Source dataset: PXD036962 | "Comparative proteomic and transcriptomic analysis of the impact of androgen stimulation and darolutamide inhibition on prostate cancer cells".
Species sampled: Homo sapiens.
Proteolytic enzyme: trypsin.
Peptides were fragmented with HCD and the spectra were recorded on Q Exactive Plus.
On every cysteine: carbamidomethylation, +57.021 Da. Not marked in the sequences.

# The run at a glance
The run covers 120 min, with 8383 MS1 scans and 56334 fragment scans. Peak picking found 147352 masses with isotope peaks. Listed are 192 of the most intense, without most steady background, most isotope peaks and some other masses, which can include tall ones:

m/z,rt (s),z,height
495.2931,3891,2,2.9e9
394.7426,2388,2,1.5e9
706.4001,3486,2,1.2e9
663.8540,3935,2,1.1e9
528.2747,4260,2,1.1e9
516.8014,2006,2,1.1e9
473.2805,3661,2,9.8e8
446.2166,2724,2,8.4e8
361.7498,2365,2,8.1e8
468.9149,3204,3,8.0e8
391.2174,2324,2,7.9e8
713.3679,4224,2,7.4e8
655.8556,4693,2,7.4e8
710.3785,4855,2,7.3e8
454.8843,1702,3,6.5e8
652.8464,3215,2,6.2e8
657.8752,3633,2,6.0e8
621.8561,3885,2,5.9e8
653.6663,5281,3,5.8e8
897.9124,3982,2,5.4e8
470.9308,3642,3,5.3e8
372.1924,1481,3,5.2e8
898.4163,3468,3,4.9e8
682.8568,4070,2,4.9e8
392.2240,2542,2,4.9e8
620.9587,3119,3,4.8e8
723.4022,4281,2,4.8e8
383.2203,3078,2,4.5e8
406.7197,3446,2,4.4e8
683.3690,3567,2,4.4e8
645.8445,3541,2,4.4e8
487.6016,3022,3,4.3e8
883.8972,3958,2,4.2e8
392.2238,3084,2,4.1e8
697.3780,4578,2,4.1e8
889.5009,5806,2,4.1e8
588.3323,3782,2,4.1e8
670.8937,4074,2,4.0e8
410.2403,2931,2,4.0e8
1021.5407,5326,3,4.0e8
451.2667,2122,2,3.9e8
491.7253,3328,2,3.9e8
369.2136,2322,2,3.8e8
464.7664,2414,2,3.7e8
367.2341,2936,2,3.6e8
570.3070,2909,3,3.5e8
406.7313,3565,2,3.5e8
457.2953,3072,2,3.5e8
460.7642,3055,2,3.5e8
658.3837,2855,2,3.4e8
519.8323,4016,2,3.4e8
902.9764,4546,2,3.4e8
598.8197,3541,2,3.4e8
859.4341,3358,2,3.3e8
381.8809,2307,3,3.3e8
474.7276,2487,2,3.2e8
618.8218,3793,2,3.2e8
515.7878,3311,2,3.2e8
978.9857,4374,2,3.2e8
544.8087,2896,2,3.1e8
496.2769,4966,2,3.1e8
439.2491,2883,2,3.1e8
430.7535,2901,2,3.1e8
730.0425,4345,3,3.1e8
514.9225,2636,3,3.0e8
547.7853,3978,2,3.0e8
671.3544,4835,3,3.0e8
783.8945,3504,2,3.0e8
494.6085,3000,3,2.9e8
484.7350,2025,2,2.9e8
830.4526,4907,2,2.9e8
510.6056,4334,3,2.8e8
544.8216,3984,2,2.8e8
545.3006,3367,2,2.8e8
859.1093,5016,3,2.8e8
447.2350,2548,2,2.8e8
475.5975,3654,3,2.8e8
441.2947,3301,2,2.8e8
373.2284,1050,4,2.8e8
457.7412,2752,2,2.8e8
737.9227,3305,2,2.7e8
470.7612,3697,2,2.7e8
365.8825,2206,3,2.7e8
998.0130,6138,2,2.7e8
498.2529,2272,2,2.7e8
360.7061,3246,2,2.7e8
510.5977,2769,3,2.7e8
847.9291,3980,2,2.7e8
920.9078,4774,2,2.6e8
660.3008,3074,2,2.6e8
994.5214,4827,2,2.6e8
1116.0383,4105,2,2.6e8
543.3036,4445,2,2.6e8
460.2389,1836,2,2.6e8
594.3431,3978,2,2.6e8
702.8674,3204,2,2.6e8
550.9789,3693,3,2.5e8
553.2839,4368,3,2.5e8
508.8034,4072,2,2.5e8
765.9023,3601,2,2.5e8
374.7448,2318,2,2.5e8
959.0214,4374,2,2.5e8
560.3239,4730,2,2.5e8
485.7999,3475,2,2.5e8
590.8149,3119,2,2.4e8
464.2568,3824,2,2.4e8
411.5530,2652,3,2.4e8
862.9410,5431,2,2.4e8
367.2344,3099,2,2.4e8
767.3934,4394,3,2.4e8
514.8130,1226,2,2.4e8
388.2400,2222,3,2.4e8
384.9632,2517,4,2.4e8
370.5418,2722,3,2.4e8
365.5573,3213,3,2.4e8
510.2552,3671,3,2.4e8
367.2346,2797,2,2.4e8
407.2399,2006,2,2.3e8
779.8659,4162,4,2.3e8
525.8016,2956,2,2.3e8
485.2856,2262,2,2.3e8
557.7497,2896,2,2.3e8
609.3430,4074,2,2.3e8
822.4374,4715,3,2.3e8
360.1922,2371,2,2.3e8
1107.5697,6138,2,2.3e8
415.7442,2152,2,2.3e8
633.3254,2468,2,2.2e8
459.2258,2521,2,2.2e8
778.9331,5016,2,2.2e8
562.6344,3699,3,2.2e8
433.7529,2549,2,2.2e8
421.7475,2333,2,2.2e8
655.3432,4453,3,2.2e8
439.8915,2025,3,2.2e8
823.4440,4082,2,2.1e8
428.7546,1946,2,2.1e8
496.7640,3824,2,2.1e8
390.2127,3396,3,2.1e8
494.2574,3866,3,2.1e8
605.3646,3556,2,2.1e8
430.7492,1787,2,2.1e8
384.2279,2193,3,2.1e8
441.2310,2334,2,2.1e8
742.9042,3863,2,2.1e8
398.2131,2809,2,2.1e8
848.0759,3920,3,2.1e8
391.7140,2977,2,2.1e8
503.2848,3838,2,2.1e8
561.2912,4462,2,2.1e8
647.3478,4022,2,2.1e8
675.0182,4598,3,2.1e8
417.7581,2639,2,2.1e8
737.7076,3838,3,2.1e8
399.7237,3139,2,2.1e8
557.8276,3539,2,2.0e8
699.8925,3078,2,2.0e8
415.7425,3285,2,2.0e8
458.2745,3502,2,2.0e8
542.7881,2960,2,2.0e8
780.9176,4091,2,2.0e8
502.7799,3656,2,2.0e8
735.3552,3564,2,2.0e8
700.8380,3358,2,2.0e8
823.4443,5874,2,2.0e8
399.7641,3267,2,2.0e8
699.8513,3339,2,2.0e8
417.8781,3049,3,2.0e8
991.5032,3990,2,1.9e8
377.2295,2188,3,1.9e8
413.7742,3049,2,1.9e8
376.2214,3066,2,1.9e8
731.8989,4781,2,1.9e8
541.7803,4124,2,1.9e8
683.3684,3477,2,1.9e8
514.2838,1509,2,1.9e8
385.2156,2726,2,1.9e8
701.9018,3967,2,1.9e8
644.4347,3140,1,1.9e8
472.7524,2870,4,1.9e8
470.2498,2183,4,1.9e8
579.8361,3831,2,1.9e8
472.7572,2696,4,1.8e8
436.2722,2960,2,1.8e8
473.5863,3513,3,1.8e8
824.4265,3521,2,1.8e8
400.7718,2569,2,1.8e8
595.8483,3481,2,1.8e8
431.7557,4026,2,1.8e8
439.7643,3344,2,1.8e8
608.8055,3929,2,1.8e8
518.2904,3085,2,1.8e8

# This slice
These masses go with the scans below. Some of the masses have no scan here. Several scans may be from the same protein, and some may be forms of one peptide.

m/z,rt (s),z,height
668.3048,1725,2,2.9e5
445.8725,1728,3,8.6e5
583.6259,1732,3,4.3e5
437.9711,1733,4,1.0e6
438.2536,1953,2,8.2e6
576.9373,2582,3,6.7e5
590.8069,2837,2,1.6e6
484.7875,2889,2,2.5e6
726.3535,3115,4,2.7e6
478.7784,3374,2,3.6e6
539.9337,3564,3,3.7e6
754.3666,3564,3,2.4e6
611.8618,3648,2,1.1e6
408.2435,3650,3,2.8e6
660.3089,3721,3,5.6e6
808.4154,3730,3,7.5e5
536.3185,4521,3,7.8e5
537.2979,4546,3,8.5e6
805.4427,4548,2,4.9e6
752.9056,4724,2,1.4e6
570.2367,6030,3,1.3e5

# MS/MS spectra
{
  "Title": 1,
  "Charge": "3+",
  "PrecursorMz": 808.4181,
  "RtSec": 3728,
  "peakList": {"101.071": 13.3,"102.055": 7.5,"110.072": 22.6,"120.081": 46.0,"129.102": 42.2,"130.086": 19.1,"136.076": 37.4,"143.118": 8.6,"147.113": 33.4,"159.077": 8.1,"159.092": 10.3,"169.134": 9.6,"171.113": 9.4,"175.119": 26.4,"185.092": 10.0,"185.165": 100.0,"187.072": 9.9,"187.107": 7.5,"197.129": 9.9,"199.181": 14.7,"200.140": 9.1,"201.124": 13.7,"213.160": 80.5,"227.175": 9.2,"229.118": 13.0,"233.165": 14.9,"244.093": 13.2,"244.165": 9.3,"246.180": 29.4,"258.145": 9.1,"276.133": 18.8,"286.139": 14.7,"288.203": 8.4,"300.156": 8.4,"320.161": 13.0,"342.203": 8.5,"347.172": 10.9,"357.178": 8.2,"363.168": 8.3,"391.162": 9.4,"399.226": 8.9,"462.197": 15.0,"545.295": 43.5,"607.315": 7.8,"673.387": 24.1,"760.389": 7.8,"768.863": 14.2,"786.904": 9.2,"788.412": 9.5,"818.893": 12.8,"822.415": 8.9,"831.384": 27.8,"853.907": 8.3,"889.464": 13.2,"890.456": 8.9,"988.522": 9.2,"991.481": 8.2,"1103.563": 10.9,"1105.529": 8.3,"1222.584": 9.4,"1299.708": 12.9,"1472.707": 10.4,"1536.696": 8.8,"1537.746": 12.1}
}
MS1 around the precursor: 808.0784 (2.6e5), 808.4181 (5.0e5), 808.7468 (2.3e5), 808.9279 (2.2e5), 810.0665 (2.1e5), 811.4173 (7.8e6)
Potential peptides:
- VLLDAGFAVGEQSM(+15.99)VTDKPSDVK isolated at M+1 - strong
Ion assignments: 101.07 immonium Q, 102.06 immonium E, 120.08 immonium F, 129.10 y1-H2O, 130.09 y1-NH3, 143.12 int(AV-CO), 147.11 y1, 159.08 int(DA-CO), 171.11 int(AV), 185.09 int(PS), 185.17 a2, 187.07 int(DA), 199.18 int(LL-CO), 201.12 int(VT), 213.16 b2, 227.18 int(LL), 229.12 int(LD), 244.09 int(DAG), 246.18 y2, 276.13 int(AGF), 286.14 int(VGE), 300.16 int(LDA), 342.20 int(LLD), 347.17 int(AGFA), 357.18 int(LDAG), 391.16 int(DAGF), 545.30 y5, 673.39 y6, 768.86 y14^2+, 788.41 y7, 853.91 y16^2+, 889.46 y8, 988.52 y9, 991.48 y19^2+, 1105.53 y21^2+, 1222.58 y11, 1536.70 y14

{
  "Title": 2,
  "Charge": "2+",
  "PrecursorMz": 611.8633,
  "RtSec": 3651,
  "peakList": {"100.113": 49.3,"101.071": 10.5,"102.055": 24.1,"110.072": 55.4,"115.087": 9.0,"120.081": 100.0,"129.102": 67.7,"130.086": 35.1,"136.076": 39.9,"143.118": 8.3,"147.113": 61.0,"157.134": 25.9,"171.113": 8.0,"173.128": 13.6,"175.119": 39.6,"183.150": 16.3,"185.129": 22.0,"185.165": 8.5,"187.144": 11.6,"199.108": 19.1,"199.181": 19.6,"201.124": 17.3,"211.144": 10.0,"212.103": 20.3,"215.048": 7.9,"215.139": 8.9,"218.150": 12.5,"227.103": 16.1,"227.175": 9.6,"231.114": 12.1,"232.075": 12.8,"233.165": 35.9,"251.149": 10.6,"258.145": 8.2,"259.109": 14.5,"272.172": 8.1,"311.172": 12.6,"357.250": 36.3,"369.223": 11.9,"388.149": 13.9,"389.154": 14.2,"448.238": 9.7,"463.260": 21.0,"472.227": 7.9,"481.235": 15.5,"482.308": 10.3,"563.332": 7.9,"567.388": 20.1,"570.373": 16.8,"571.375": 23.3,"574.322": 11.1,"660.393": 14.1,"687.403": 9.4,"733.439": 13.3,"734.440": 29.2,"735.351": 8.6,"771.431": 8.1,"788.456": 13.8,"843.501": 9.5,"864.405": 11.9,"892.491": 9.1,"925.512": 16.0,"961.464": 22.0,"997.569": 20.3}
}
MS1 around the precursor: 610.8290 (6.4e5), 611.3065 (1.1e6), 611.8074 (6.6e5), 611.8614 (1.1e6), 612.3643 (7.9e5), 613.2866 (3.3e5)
Potential peptides:
- ALLHQLESLAK - very strong
Ion assignments: 101.07 immonium Q, 102.06 immonium E, 110.07 immonium H, 129.10 y1-H2O, 130.09 y1-NH3, 147.11 y1, 157.13 a2, 185.13 b2, 201.12 y2-NH3, 218.15 y2, 463.26 y8^2+, 563.33 b5, 660.39 y6, 771.43 y7-NH3, 788.46 y7, 892.49 b8, 925.51 y8

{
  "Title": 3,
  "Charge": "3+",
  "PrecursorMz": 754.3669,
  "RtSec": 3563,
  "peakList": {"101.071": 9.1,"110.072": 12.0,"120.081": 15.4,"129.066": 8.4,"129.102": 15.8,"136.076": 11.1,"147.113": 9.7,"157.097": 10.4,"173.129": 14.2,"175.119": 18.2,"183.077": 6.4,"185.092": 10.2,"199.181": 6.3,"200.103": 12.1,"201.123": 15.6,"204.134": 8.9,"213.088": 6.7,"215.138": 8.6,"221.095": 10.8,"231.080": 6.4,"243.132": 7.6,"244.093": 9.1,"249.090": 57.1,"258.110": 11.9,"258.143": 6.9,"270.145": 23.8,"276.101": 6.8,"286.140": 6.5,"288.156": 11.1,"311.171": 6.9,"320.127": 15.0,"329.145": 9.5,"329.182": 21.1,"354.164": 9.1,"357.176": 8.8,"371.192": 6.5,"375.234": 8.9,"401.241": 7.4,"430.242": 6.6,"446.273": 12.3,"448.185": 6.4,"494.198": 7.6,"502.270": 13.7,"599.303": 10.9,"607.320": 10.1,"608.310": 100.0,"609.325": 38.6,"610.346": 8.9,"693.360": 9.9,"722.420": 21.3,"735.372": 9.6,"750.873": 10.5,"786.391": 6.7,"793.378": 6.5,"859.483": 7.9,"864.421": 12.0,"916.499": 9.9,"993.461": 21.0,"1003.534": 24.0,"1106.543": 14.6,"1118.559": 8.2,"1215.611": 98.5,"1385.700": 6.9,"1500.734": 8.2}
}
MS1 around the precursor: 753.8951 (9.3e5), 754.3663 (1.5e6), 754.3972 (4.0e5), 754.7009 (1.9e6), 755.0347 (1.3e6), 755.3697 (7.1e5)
Potential peptides:
- M(+15.99)TAQELAN(+0.98)GIPDSGHLYASIR - very strong
Ion assignments: 101.07 immonium Q, 110.07 immonium H, 136.08 immonium Y, 173.13 int(SI-CO), 175.12 y1, 185.09 b2-CH4SO, 200.10 int(AQ), 201.12 int(SI), 213.09 int(PD), 215.14 int(EL-CO), 221.10 a2, 231.08 b2-H2O, 243.13 int(EL), 244.09 int(AN(+0.98)G), 249.09 b2, 258.11 int(QE), 286.14 int(N(+0.98)GI), 320.13 b3, 329.15 int(AQE), 357.18 int(LAN(+0.98)G), 371.19 int(QEL), 375.23 y3, 430.24 y7^2+, 446.27 y4, 448.19 b4, 494.20 int(PDSGH), 502.27 y9^2+, 599.30 y11-H2O^2+, 608.31 y11^2+, 693.36 y13^2+, 722.42 y6, 750.87 y14^2+, 786.39 y15^2+, 859.48 y7, 916.50 y8, 1003.53 y9, 1118.56 y10, 1215.61 y11, 1385.70 y13, 1500.73 y14

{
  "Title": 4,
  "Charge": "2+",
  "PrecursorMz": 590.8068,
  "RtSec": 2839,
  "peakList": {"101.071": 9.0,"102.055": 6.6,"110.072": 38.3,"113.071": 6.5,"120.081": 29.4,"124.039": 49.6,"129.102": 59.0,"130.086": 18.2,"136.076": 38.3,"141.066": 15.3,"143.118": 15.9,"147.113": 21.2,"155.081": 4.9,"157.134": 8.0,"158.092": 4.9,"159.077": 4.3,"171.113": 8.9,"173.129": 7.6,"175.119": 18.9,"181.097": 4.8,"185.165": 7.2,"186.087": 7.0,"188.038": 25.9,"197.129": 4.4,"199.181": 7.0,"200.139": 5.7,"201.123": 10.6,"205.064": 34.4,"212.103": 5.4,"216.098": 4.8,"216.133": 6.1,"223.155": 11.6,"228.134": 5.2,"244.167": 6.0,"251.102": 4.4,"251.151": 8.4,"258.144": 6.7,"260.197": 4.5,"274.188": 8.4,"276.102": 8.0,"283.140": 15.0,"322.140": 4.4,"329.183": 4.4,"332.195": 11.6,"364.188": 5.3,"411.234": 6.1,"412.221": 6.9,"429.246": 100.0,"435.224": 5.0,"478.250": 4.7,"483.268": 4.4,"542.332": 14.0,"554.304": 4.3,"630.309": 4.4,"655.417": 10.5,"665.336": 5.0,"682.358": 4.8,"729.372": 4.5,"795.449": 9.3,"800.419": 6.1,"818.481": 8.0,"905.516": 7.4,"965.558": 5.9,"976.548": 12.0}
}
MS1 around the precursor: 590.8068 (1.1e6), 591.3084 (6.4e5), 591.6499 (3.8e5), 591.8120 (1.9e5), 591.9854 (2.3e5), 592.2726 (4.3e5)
Potential peptides:
- GM(+15.99)ASYLLPGQK - very strong
Ion assignments: 101.07 immonium Q, 129.10 y1-H2O, 130.09 y1-NH3, 136.08 immonium Y, 141.07 b2-CH4SO, 147.11 y1, 205.06 b2, 212.10 b3-CH4SO, 258.14 y2-NH3, 276.10 b3, 283.14 int(PGQ), 322.14 int(ASY), 332.20 y3, 364.19 int(SYL), 411.23 y4-H2O, 412.22 y4-NH3, 429.25 y4, 435.22 int(ASYL), 542.33 y5, 655.42 y6, 818.48 y7, 905.52 y8, 976.55 y9

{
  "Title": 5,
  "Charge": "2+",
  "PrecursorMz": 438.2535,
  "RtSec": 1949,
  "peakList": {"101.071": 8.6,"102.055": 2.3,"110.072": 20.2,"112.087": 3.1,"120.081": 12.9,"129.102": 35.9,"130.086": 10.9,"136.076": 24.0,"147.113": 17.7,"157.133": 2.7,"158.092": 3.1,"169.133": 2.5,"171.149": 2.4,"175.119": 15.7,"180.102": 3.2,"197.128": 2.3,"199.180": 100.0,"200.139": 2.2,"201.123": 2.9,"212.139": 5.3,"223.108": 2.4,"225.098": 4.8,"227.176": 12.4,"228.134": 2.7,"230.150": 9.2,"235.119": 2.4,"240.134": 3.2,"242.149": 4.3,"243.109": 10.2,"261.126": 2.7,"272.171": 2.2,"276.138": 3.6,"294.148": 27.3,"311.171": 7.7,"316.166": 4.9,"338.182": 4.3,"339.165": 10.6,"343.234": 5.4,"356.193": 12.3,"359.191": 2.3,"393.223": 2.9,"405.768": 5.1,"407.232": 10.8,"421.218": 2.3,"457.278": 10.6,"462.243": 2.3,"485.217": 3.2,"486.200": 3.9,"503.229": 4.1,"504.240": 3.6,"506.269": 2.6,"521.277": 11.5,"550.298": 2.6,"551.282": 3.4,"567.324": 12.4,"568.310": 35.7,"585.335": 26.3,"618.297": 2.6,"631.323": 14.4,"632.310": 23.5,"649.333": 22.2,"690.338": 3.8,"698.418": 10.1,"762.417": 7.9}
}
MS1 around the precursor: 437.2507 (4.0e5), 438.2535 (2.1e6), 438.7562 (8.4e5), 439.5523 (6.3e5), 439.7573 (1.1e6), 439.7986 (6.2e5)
Potential peptides:
- LIQNIM(+15.99)K - very strong
Ion assignments: 101.07 immonium Q, 129.10 y1-H2O, 130.09 y1-NH3, 147.11 y1, 199.18 a2, 227.18 b2, 230.15 y2-CH4SO, 276.14 y2-H2O, 294.15 y2, 343.23 y3-CH4SO, 356.19 int(IQN), 407.23 y3, 457.28 y4-CH4SO, 503.23 int(QNIM(+15.99)), 521.28 y4, 585.34 y5-CH4SO, 632.31 y5-NH3, 649.33 y5, 698.42 y6-CH4SO, 762.42 y6

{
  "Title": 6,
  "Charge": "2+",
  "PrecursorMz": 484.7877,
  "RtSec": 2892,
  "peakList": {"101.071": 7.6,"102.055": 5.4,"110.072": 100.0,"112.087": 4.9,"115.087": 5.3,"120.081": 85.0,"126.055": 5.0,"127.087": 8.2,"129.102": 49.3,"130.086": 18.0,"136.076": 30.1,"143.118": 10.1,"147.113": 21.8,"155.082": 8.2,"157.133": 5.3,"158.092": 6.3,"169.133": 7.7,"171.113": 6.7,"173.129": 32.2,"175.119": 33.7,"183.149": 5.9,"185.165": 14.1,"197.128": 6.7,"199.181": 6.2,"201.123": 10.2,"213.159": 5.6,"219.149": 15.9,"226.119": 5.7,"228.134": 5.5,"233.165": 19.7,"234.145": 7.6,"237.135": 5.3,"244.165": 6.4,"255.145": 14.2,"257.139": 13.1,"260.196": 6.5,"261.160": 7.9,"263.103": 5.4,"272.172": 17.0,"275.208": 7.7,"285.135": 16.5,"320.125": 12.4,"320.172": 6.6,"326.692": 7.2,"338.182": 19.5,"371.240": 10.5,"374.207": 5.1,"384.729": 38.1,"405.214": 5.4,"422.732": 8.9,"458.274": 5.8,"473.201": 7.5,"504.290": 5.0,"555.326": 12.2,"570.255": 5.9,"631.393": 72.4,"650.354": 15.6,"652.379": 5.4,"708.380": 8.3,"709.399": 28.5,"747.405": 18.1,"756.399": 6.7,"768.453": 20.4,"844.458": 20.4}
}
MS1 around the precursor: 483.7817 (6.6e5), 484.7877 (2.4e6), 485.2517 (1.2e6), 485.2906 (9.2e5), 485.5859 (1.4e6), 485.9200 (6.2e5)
Potential peptides:
- TVHFIVPR - very strong
Ion assignments: 110.07 immonium H, 112.09 immonium R-NH3, 120.08 immonium F, 158.09 y1-NH3, 169.13 int(VP-CO), 173.13 a2, 175.12 y1, 185.17 int(IV-CO), 197.13 int(VP), 201.12 b2, 213.16 int(IV), 233.17 int(FI-CO), 237.14 int(VH), 255.15 y2-NH3, 257.14 int(HF-CO), 261.16 int(FI), 272.17 y2, 285.14 int(HF), 320.17 b3-H2O, 338.18 b3, 371.24 y3, 384.73 y6^2+, 631.39 y5, 768.45 y6

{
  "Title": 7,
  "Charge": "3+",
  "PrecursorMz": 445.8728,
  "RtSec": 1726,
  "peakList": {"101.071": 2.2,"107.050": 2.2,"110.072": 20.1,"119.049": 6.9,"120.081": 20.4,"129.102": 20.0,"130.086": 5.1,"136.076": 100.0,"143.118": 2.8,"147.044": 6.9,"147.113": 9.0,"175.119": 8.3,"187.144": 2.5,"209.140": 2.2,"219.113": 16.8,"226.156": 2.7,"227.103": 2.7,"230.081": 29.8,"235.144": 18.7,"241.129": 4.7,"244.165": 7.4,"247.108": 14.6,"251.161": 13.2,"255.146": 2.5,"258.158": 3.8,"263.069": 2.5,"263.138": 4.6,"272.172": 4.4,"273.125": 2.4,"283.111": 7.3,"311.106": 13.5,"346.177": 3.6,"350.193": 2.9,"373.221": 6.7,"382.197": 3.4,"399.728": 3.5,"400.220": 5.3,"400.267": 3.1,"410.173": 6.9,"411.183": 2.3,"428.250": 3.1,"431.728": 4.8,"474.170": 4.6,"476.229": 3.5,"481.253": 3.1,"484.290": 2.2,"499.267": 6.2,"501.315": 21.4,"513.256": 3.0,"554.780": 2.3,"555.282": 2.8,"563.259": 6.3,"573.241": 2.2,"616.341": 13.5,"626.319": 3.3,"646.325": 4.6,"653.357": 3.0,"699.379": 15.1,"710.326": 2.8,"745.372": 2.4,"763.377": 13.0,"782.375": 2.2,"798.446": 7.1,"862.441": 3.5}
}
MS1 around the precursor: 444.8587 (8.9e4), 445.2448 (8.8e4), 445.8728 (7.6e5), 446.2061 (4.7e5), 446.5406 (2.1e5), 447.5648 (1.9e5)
Potential peptides:
- YM(+15.99)YVM(+15.99)DTRPK - very strong
Ion assignments: 129.10 y1-H2O, 130.09 y1-NH3, 136.08 immonium Y, 147.11 y1, 226.16 y2-H2O, 235.14 int(YV-CO), 244.17 y2, 247.11 b2-CH4SO, 251.16 y4^2+, 258.16 int(TR), 263.07 int(M(+15.99)D), 263.14 int(YV), 283.11 a2, 311.11 b2, 350.19 y6-CH4SO^2+, 382.20 y6^2+, 399.73 y7-CH4SO^2+, 400.27 y3, 410.17 b3-CH4SO, 431.73 y7^2+, 474.17 b3, 484.29 y4-NH3, 501.32 y4, 513.26 y8^2+, 573.24 b4, 616.34 y5, 699.38 y6-CH4SO, 745.37 y6-H2O, 763.38 y6, 798.45 y7-CH4SO, 862.44 y7
Probably mixed in: KSPSPEFSGM(+15.99)PR [z=3] - 175.12 y1, 272.17 y2, 400.22 b4, 476.23 y4, 563.26 y5, 626.32 b6, 710.33 y6

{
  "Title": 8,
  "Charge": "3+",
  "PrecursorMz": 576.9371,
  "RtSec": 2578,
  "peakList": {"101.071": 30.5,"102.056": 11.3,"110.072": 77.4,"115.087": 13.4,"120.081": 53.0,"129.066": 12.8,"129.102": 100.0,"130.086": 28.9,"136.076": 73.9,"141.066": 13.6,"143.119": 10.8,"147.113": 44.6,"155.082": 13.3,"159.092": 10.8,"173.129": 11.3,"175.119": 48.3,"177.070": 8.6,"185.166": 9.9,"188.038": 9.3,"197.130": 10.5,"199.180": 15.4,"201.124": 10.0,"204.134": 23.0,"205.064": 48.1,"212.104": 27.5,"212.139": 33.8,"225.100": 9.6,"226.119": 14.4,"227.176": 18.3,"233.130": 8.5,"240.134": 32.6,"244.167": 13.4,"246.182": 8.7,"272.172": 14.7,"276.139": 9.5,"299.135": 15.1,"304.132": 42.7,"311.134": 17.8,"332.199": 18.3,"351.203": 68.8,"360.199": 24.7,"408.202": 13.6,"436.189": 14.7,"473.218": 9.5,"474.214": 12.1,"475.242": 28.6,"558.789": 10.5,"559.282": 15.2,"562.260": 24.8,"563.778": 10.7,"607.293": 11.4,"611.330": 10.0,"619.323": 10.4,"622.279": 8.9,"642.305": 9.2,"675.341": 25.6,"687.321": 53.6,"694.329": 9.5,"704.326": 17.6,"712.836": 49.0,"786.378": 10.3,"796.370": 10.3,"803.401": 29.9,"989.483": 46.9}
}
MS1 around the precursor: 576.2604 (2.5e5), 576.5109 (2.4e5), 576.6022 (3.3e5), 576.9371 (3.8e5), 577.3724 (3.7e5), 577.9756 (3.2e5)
Potential peptides:
- M(+15.99)GVPNSHWQLSDANR isolated at M+1 - very strong
Ion assignments: 101.07 immonium Q, 110.07 immonium H, 141.07 b2-CH4SO, 159.09 immonium W, 175.12 y1, 177.07 a2, 205.06 b2, 240.13 b3-CH4SO, 276.14 a3, 299.14 int(PNS), 304.13 b3, 360.20 y3, 562.26 y5, 563.78 y9^2+, 607.29 y10^2+, 675.34 y6, 704.33 y12-NH3^2+, 712.84 y12^2+, 786.38 y7-NH3, 803.40 y7, 989.48 y8

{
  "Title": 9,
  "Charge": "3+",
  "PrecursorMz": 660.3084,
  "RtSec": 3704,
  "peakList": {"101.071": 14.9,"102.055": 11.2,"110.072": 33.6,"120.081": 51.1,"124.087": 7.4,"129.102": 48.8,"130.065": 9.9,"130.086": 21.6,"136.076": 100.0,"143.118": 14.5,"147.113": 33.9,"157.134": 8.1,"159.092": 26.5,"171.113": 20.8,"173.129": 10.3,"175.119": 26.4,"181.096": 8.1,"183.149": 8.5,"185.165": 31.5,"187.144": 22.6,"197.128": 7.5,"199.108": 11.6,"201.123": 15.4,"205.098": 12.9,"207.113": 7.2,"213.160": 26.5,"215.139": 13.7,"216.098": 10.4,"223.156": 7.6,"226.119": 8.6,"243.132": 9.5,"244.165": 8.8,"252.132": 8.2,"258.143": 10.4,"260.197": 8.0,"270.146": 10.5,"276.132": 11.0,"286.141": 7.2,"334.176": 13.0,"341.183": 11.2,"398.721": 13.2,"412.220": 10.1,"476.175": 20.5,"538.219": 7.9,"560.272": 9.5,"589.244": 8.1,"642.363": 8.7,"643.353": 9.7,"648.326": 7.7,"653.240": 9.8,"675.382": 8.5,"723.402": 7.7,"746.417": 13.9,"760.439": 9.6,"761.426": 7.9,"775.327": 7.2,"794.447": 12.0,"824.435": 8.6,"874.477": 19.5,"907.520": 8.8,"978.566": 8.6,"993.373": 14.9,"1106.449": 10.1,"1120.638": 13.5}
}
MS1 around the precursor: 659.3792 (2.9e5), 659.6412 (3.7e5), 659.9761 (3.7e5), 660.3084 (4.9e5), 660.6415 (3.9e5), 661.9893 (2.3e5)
Potential peptides: unidentified

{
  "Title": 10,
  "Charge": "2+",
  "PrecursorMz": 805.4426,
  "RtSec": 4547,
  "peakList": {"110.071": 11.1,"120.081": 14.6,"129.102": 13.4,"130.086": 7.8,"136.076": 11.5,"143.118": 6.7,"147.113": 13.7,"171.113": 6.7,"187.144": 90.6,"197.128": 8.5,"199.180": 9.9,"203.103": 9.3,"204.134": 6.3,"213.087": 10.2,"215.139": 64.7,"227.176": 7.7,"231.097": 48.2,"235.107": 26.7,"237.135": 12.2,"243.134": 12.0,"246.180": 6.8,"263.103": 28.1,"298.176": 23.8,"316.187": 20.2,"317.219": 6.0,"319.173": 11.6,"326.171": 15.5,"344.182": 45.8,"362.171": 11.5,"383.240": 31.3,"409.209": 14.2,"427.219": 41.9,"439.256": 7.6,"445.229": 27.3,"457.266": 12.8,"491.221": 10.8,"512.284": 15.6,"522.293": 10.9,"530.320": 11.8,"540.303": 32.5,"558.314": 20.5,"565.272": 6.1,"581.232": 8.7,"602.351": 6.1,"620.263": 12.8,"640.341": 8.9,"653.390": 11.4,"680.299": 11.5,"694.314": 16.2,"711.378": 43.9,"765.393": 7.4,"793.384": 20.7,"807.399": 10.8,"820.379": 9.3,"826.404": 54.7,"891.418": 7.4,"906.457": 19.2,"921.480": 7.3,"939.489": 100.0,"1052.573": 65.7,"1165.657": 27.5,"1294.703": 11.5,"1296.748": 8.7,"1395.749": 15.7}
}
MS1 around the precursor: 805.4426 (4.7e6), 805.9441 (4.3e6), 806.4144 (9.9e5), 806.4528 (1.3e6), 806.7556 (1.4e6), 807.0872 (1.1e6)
Potential peptides:
- TLTELILDAQEHVK - very strong
Ion assignments: 110.07 immonium H, 129.10 y1-H2O, 130.09 y1-NH3, 147.11 y1, 187.14 a2, 197.13 b2-H2O, 199.18 int(LI-CO), 203.10 int(TE-CO), 213.09 int(TE-H2O), 215.14 b2, 227.18 int(LI), 231.10 int(TE), 237.14 int(HV), 243.13 int(EL), 246.18 y2, 298.18 b3-H2O, 316.19 b3, 326.17 int(LTE-H2O), 344.18 int(LTE), 383.24 y3, 427.22 b4-H2O, 445.23 b4, 457.27 int(LTEL), 512.28 y4, 530.32 a5, 540.30 b5-H2O, 558.31 b5, 640.34 y5, 653.39 b6-H2O, 711.38 y6, 826.40 y7, 921.48 y8-H2O, 939.49 y8, 1052.57 y9, 1165.66 y10, 1294.70 y11, 1395.75 y12

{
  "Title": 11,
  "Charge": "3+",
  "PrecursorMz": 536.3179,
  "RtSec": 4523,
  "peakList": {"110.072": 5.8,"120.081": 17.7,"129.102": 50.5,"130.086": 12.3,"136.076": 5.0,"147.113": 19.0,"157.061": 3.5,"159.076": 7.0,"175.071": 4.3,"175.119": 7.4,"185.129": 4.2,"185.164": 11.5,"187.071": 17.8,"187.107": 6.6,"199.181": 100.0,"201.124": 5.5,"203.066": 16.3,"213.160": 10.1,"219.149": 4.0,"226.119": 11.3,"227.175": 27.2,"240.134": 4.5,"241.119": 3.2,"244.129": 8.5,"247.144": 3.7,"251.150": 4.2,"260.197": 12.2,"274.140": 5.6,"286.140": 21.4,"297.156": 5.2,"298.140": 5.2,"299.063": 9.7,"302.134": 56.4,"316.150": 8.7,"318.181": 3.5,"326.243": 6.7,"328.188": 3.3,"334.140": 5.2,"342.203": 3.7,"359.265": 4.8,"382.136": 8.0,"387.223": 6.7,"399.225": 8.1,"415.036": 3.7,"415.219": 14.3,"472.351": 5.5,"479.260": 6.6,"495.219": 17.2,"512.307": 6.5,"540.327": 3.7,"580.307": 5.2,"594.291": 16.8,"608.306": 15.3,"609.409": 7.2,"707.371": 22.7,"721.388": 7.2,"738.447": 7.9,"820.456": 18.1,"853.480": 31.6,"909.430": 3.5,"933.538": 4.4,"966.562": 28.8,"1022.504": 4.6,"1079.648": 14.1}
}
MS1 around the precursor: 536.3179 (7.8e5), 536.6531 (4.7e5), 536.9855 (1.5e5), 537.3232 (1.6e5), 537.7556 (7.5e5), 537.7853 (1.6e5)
Potential peptides:
- IISDVLIDEHLVLK - very strong
Ion assignments: 110.07 immonium H, 129.10 y1-H2O, 130.09 y1-NH3, 147.11 y1, 199.18 a2, 227.18 b2, 260.20 y2, 298.14 int(ISD-H2O), 302.13 int(SDV), 316.15 int(ISD), 326.24 int(VLI), 328.19 int(DVL), 342.20 int(LID), 359.27 y3, 382.14 int(DEH), 415.22 int(ISDV), 472.35 y4, 479.26 int(EHLV), 495.22 int(IDEH), 540.33 y9^2+, 609.41 y5, 738.45 y6, 853.48 y7, 966.56 y8, 1079.65 y9

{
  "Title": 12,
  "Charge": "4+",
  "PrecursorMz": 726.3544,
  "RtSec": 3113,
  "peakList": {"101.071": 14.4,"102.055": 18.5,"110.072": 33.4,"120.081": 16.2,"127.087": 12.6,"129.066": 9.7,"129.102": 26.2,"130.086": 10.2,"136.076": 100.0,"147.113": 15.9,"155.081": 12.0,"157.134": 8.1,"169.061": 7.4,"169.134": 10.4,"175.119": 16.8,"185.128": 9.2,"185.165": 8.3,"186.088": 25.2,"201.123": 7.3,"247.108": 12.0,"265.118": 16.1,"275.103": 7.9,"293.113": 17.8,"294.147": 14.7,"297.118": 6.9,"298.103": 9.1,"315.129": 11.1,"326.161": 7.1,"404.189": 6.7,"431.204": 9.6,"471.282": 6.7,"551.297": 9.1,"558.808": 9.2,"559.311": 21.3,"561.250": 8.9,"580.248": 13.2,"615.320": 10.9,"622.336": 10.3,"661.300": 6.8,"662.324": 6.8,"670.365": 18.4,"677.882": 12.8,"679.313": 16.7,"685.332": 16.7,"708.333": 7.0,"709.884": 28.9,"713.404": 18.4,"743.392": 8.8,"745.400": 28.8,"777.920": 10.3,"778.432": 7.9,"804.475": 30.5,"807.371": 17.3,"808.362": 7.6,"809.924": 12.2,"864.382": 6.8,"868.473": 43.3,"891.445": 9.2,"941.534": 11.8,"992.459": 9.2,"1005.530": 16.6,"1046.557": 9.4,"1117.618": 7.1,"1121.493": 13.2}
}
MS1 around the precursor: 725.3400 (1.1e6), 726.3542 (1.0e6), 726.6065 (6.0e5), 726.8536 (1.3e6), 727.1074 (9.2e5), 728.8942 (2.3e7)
Potential peptides:
- LATM(+31.99)MVQGQEYEAGGSVIHPLNLHM(+15.99)K - weak
- LATMM(+31.99)VQGQEYEAGGSVIHPLNLHM(+15.99)K - weak
Same sequence; the site is what is uncertain.
Ion assignments for the first candidate: 101.07 immonium Q, 102.06 immonium E, 110.07 immonium H, 129.07 int(AG), 129.10 y1-H2O, 130.09 y1-NH3, 136.08 immonium Y, 147.11 y1, 157.13 a2, 185.13 b2, 186.09 int(QG), 265.12 int(EY-CO), 275.10 int(EY-H2O), 293.11 int(EY), 294.15 y2, 297.12 int(GQE-H2O), 315.13 int(GQE), 431.20 y3, 551.30 y9-NH3^2+, 580.25 b5, 661.30 b6-H2O, 677.88 y13-CH4SO^2+, 679.31 b6, 709.88 y13^2+, 713.40 y14-CH4SO^2+, 745.40 y14^2+, 777.92 y15-CH4SO^2+, 804.48 y7-CH4SO, 807.37 b7, 809.92 y15^2+, 864.38 b8, 868.47 y7, 891.45 y16^2+, 941.53 y8-CH4SO, 992.46 b9, 1005.53 y8, 1121.49 b10

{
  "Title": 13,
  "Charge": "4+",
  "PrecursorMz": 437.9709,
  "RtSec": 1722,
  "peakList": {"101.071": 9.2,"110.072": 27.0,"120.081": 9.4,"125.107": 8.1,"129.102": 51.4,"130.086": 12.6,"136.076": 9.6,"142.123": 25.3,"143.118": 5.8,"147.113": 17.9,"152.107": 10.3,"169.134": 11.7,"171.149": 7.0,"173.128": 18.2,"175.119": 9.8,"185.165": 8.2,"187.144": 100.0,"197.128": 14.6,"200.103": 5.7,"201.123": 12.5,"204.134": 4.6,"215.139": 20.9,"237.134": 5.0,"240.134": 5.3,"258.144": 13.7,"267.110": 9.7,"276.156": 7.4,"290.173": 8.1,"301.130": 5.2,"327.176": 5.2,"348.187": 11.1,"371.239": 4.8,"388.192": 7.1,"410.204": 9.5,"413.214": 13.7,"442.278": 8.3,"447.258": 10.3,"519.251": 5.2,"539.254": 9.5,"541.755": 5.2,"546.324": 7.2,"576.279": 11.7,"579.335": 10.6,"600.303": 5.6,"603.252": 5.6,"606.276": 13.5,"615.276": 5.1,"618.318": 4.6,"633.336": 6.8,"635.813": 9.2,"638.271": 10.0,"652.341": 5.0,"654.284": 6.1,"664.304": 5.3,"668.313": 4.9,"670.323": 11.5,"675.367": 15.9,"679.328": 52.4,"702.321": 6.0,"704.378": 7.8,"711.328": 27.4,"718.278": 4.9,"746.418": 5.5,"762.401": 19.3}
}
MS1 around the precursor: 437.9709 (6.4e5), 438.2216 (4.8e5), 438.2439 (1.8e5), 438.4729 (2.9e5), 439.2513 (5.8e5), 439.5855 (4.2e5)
Potential peptides:
- LTLSM(+15.99)RPDDKYHEK - very strong
Ion assignments: 110.07 immonium H, 129.10 y1-H2O, 130.09 y1-NH3, 136.08 immonium Y, 147.11 y1, 187.14 a2, 197.13 b2-H2O, 215.14 b2, 258.14 y2-H2O, 276.16 y2, 410.20 y6^2+, 413.21 y3, 576.28 y4, 679.33 y11-CH4SO^2+, 702.32 y11-H2O^2+, 704.38 y5, 711.33 y11^2+

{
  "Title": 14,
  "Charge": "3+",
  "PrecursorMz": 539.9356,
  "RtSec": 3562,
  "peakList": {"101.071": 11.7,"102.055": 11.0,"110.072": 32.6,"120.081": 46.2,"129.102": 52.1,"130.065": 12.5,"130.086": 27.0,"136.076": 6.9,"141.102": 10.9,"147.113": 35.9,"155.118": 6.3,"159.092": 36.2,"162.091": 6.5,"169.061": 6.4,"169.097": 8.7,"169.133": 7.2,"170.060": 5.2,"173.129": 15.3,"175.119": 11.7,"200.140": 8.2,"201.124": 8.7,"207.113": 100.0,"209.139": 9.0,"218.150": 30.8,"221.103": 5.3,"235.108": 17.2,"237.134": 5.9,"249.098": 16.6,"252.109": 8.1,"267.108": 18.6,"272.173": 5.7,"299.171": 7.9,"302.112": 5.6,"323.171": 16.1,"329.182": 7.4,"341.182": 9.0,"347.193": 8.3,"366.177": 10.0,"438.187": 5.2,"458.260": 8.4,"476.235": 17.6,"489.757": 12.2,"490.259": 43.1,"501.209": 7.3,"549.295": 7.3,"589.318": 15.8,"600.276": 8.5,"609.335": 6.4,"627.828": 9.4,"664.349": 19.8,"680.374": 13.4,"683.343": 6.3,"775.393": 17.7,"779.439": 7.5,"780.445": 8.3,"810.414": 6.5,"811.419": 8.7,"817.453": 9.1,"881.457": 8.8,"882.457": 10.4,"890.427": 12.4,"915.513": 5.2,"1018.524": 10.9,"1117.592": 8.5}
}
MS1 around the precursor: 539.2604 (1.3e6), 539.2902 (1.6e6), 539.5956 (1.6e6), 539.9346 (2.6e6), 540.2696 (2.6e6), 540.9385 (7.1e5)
Potential peptides:
- SFEHVKDWLEEAK - very strong
Ion assignments: 102.06 immonium E, 110.07 immonium H, 120.08 immonium F, 129.10 y1-H2O, 130.09 y1-NH3, 147.11 y1, 159.09 immonium W, 200.14 y2-H2O, 201.12 y2-NH3, 207.11 a2, 209.14 int(HV-CO), 218.15 y2, 235.11 b2, 237.13 int(HV), 249.10 int(EH-H2O), 267.11 int(EH), 302.11 int(DW), 329.18 y3-H2O, 347.19 y3, 366.18 int(EHV), 476.24 y4, 501.21 b4, 589.32 y5, 600.28 b5, 627.83 y10^2+, 683.34 y11-H2O^2+, 775.39 y6, 890.43 y7, 1018.52 y8, 1117.59 y9

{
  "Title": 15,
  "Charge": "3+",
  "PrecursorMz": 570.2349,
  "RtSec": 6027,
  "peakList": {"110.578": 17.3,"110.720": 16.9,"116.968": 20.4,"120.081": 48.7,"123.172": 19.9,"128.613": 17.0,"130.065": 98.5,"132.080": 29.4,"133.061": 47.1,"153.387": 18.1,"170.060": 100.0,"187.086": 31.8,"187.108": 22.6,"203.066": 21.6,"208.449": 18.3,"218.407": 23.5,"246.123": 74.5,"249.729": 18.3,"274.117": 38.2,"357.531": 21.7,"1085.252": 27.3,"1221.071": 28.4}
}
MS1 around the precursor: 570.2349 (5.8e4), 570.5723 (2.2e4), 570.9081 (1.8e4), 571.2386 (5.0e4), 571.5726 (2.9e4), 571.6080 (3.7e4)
Potential peptides: no peptide assigned

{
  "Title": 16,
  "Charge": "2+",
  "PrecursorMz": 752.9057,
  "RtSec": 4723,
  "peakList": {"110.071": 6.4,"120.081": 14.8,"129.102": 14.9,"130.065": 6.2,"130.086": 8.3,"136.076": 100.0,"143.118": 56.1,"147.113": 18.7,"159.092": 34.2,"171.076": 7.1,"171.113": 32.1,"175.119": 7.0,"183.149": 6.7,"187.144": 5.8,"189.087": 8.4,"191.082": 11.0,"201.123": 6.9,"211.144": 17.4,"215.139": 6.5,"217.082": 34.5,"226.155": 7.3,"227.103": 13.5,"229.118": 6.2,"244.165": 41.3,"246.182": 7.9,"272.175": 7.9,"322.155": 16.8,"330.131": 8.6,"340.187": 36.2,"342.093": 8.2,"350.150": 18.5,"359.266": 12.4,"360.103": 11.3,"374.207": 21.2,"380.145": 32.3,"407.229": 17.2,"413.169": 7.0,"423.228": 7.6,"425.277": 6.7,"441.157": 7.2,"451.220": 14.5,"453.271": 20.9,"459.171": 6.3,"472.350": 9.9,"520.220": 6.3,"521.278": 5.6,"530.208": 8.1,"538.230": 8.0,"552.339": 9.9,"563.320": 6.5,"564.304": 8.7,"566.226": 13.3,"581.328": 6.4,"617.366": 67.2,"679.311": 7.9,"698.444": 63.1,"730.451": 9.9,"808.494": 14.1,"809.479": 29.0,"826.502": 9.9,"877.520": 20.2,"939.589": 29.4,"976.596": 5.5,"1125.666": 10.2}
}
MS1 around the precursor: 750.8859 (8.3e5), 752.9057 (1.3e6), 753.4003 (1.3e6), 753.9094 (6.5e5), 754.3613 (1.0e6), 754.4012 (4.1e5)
Potential peptides:
- TDYWLQPEIIVK - very strong
Ion assignments: 129.10 y1-H2O, 130.09 y1-NH3, 136.08 immonium Y, 147.11 y1, 159.09 immonium W, 189.09 a2, 217.08 b2, 227.10 int(PE), 246.18 y2, 322.16 int(YW-CO), 340.19 int(PEI), 350.15 int(YW), 359.27 y3, 380.15 b3, 453.27 int(PEII), 472.35 y4, 538.23 a4, 552.34 int(PEIIV), 566.23 b4, 679.31 b5, 698.44 y6, 808.49 y7-H2O, 809.48 y7-NH3, 826.50 y7, 939.59 y8, 1125.67 y9
Probably mixed in: AVEDDVFIPLYPK [z=2] - 171.11 b2, 244.17 y2, 407.23 y3, 530.21 b5, 617.37 y5, 730.45 y6, 877.52 y7

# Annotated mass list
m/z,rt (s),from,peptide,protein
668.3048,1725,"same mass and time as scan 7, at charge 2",YM(+15.99)YVM(+15.99)DTRPK,MTMR6
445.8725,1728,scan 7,YM(+15.99)YVM(+15.99)DTRPK,MTMR6
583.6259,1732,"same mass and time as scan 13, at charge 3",LTLSM(+15.99)RPDDKYHEK,PITRM1
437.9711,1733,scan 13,LTLSM(+15.99)RPDDKYHEK,PITRM1
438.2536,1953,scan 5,LIQNIM(+15.99)K,NFS1
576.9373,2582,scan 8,M(+15.99)GVPNSHWQLSDANR isolated at M+1,MTMR6
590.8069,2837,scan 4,GM(+15.99)ASYLLPGQK,FAM120B
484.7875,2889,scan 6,TVHFIVPR,MTMR6
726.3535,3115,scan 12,LATM(+31.99)MVQGQEYEAGGSVIHPLNLHM(+15.99)K (site uncertain),PCYOX1
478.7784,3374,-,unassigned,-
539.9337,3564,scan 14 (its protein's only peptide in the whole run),SFEHVKDWLEEAK,RAB39A (rests on one peptide)
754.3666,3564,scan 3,M(+15.99)TAQELAN(+0.98)GIPDSGHLYASIR,PITRM1
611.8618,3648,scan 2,ALLHQLESLAK,TRIM24
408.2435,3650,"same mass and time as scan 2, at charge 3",ALLHQLESLAK,TRIM24
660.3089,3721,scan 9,unassigned,-
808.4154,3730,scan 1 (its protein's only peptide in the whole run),VLLDAGFAVGEQSM(+15.99)VTDKPSDVK isolated at M+1,TDRD1 (rests on one peptide)
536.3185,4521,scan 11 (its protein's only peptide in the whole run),IISDVLIDEHLVLK,TDRD1 (rests on one peptide)
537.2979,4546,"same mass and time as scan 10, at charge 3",TLTELILDAQEHVK,UBTF
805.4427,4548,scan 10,TLTELILDAQEHVK,UBTF
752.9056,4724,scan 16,TDYWLQPEIIVK,KIN
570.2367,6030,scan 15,unassigned,-

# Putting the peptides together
- Scans 1 and 11: 2 peptides of Tudor domain-containing protein 1 (TDRD1, Q9BXT4). These scans cover residues 666-688 and 883-896 of its 1180 residues.
- Scans 3 and 13: 2 peptides of Presequence protease, mitochondrial (PITRM1, Q5JRX3). These scans cover residues 500-513 and 705-725 of its 1037 residues.
- Scans 6, 7 and 8: 3 peptides of Phosphatidylinositol-3,5-bisphosphate 3-phosphatase MTMR6 (MTMR6, Q9Y217). These scans cover residues 77-84, 137-151 and 233-242 of its 621 residues.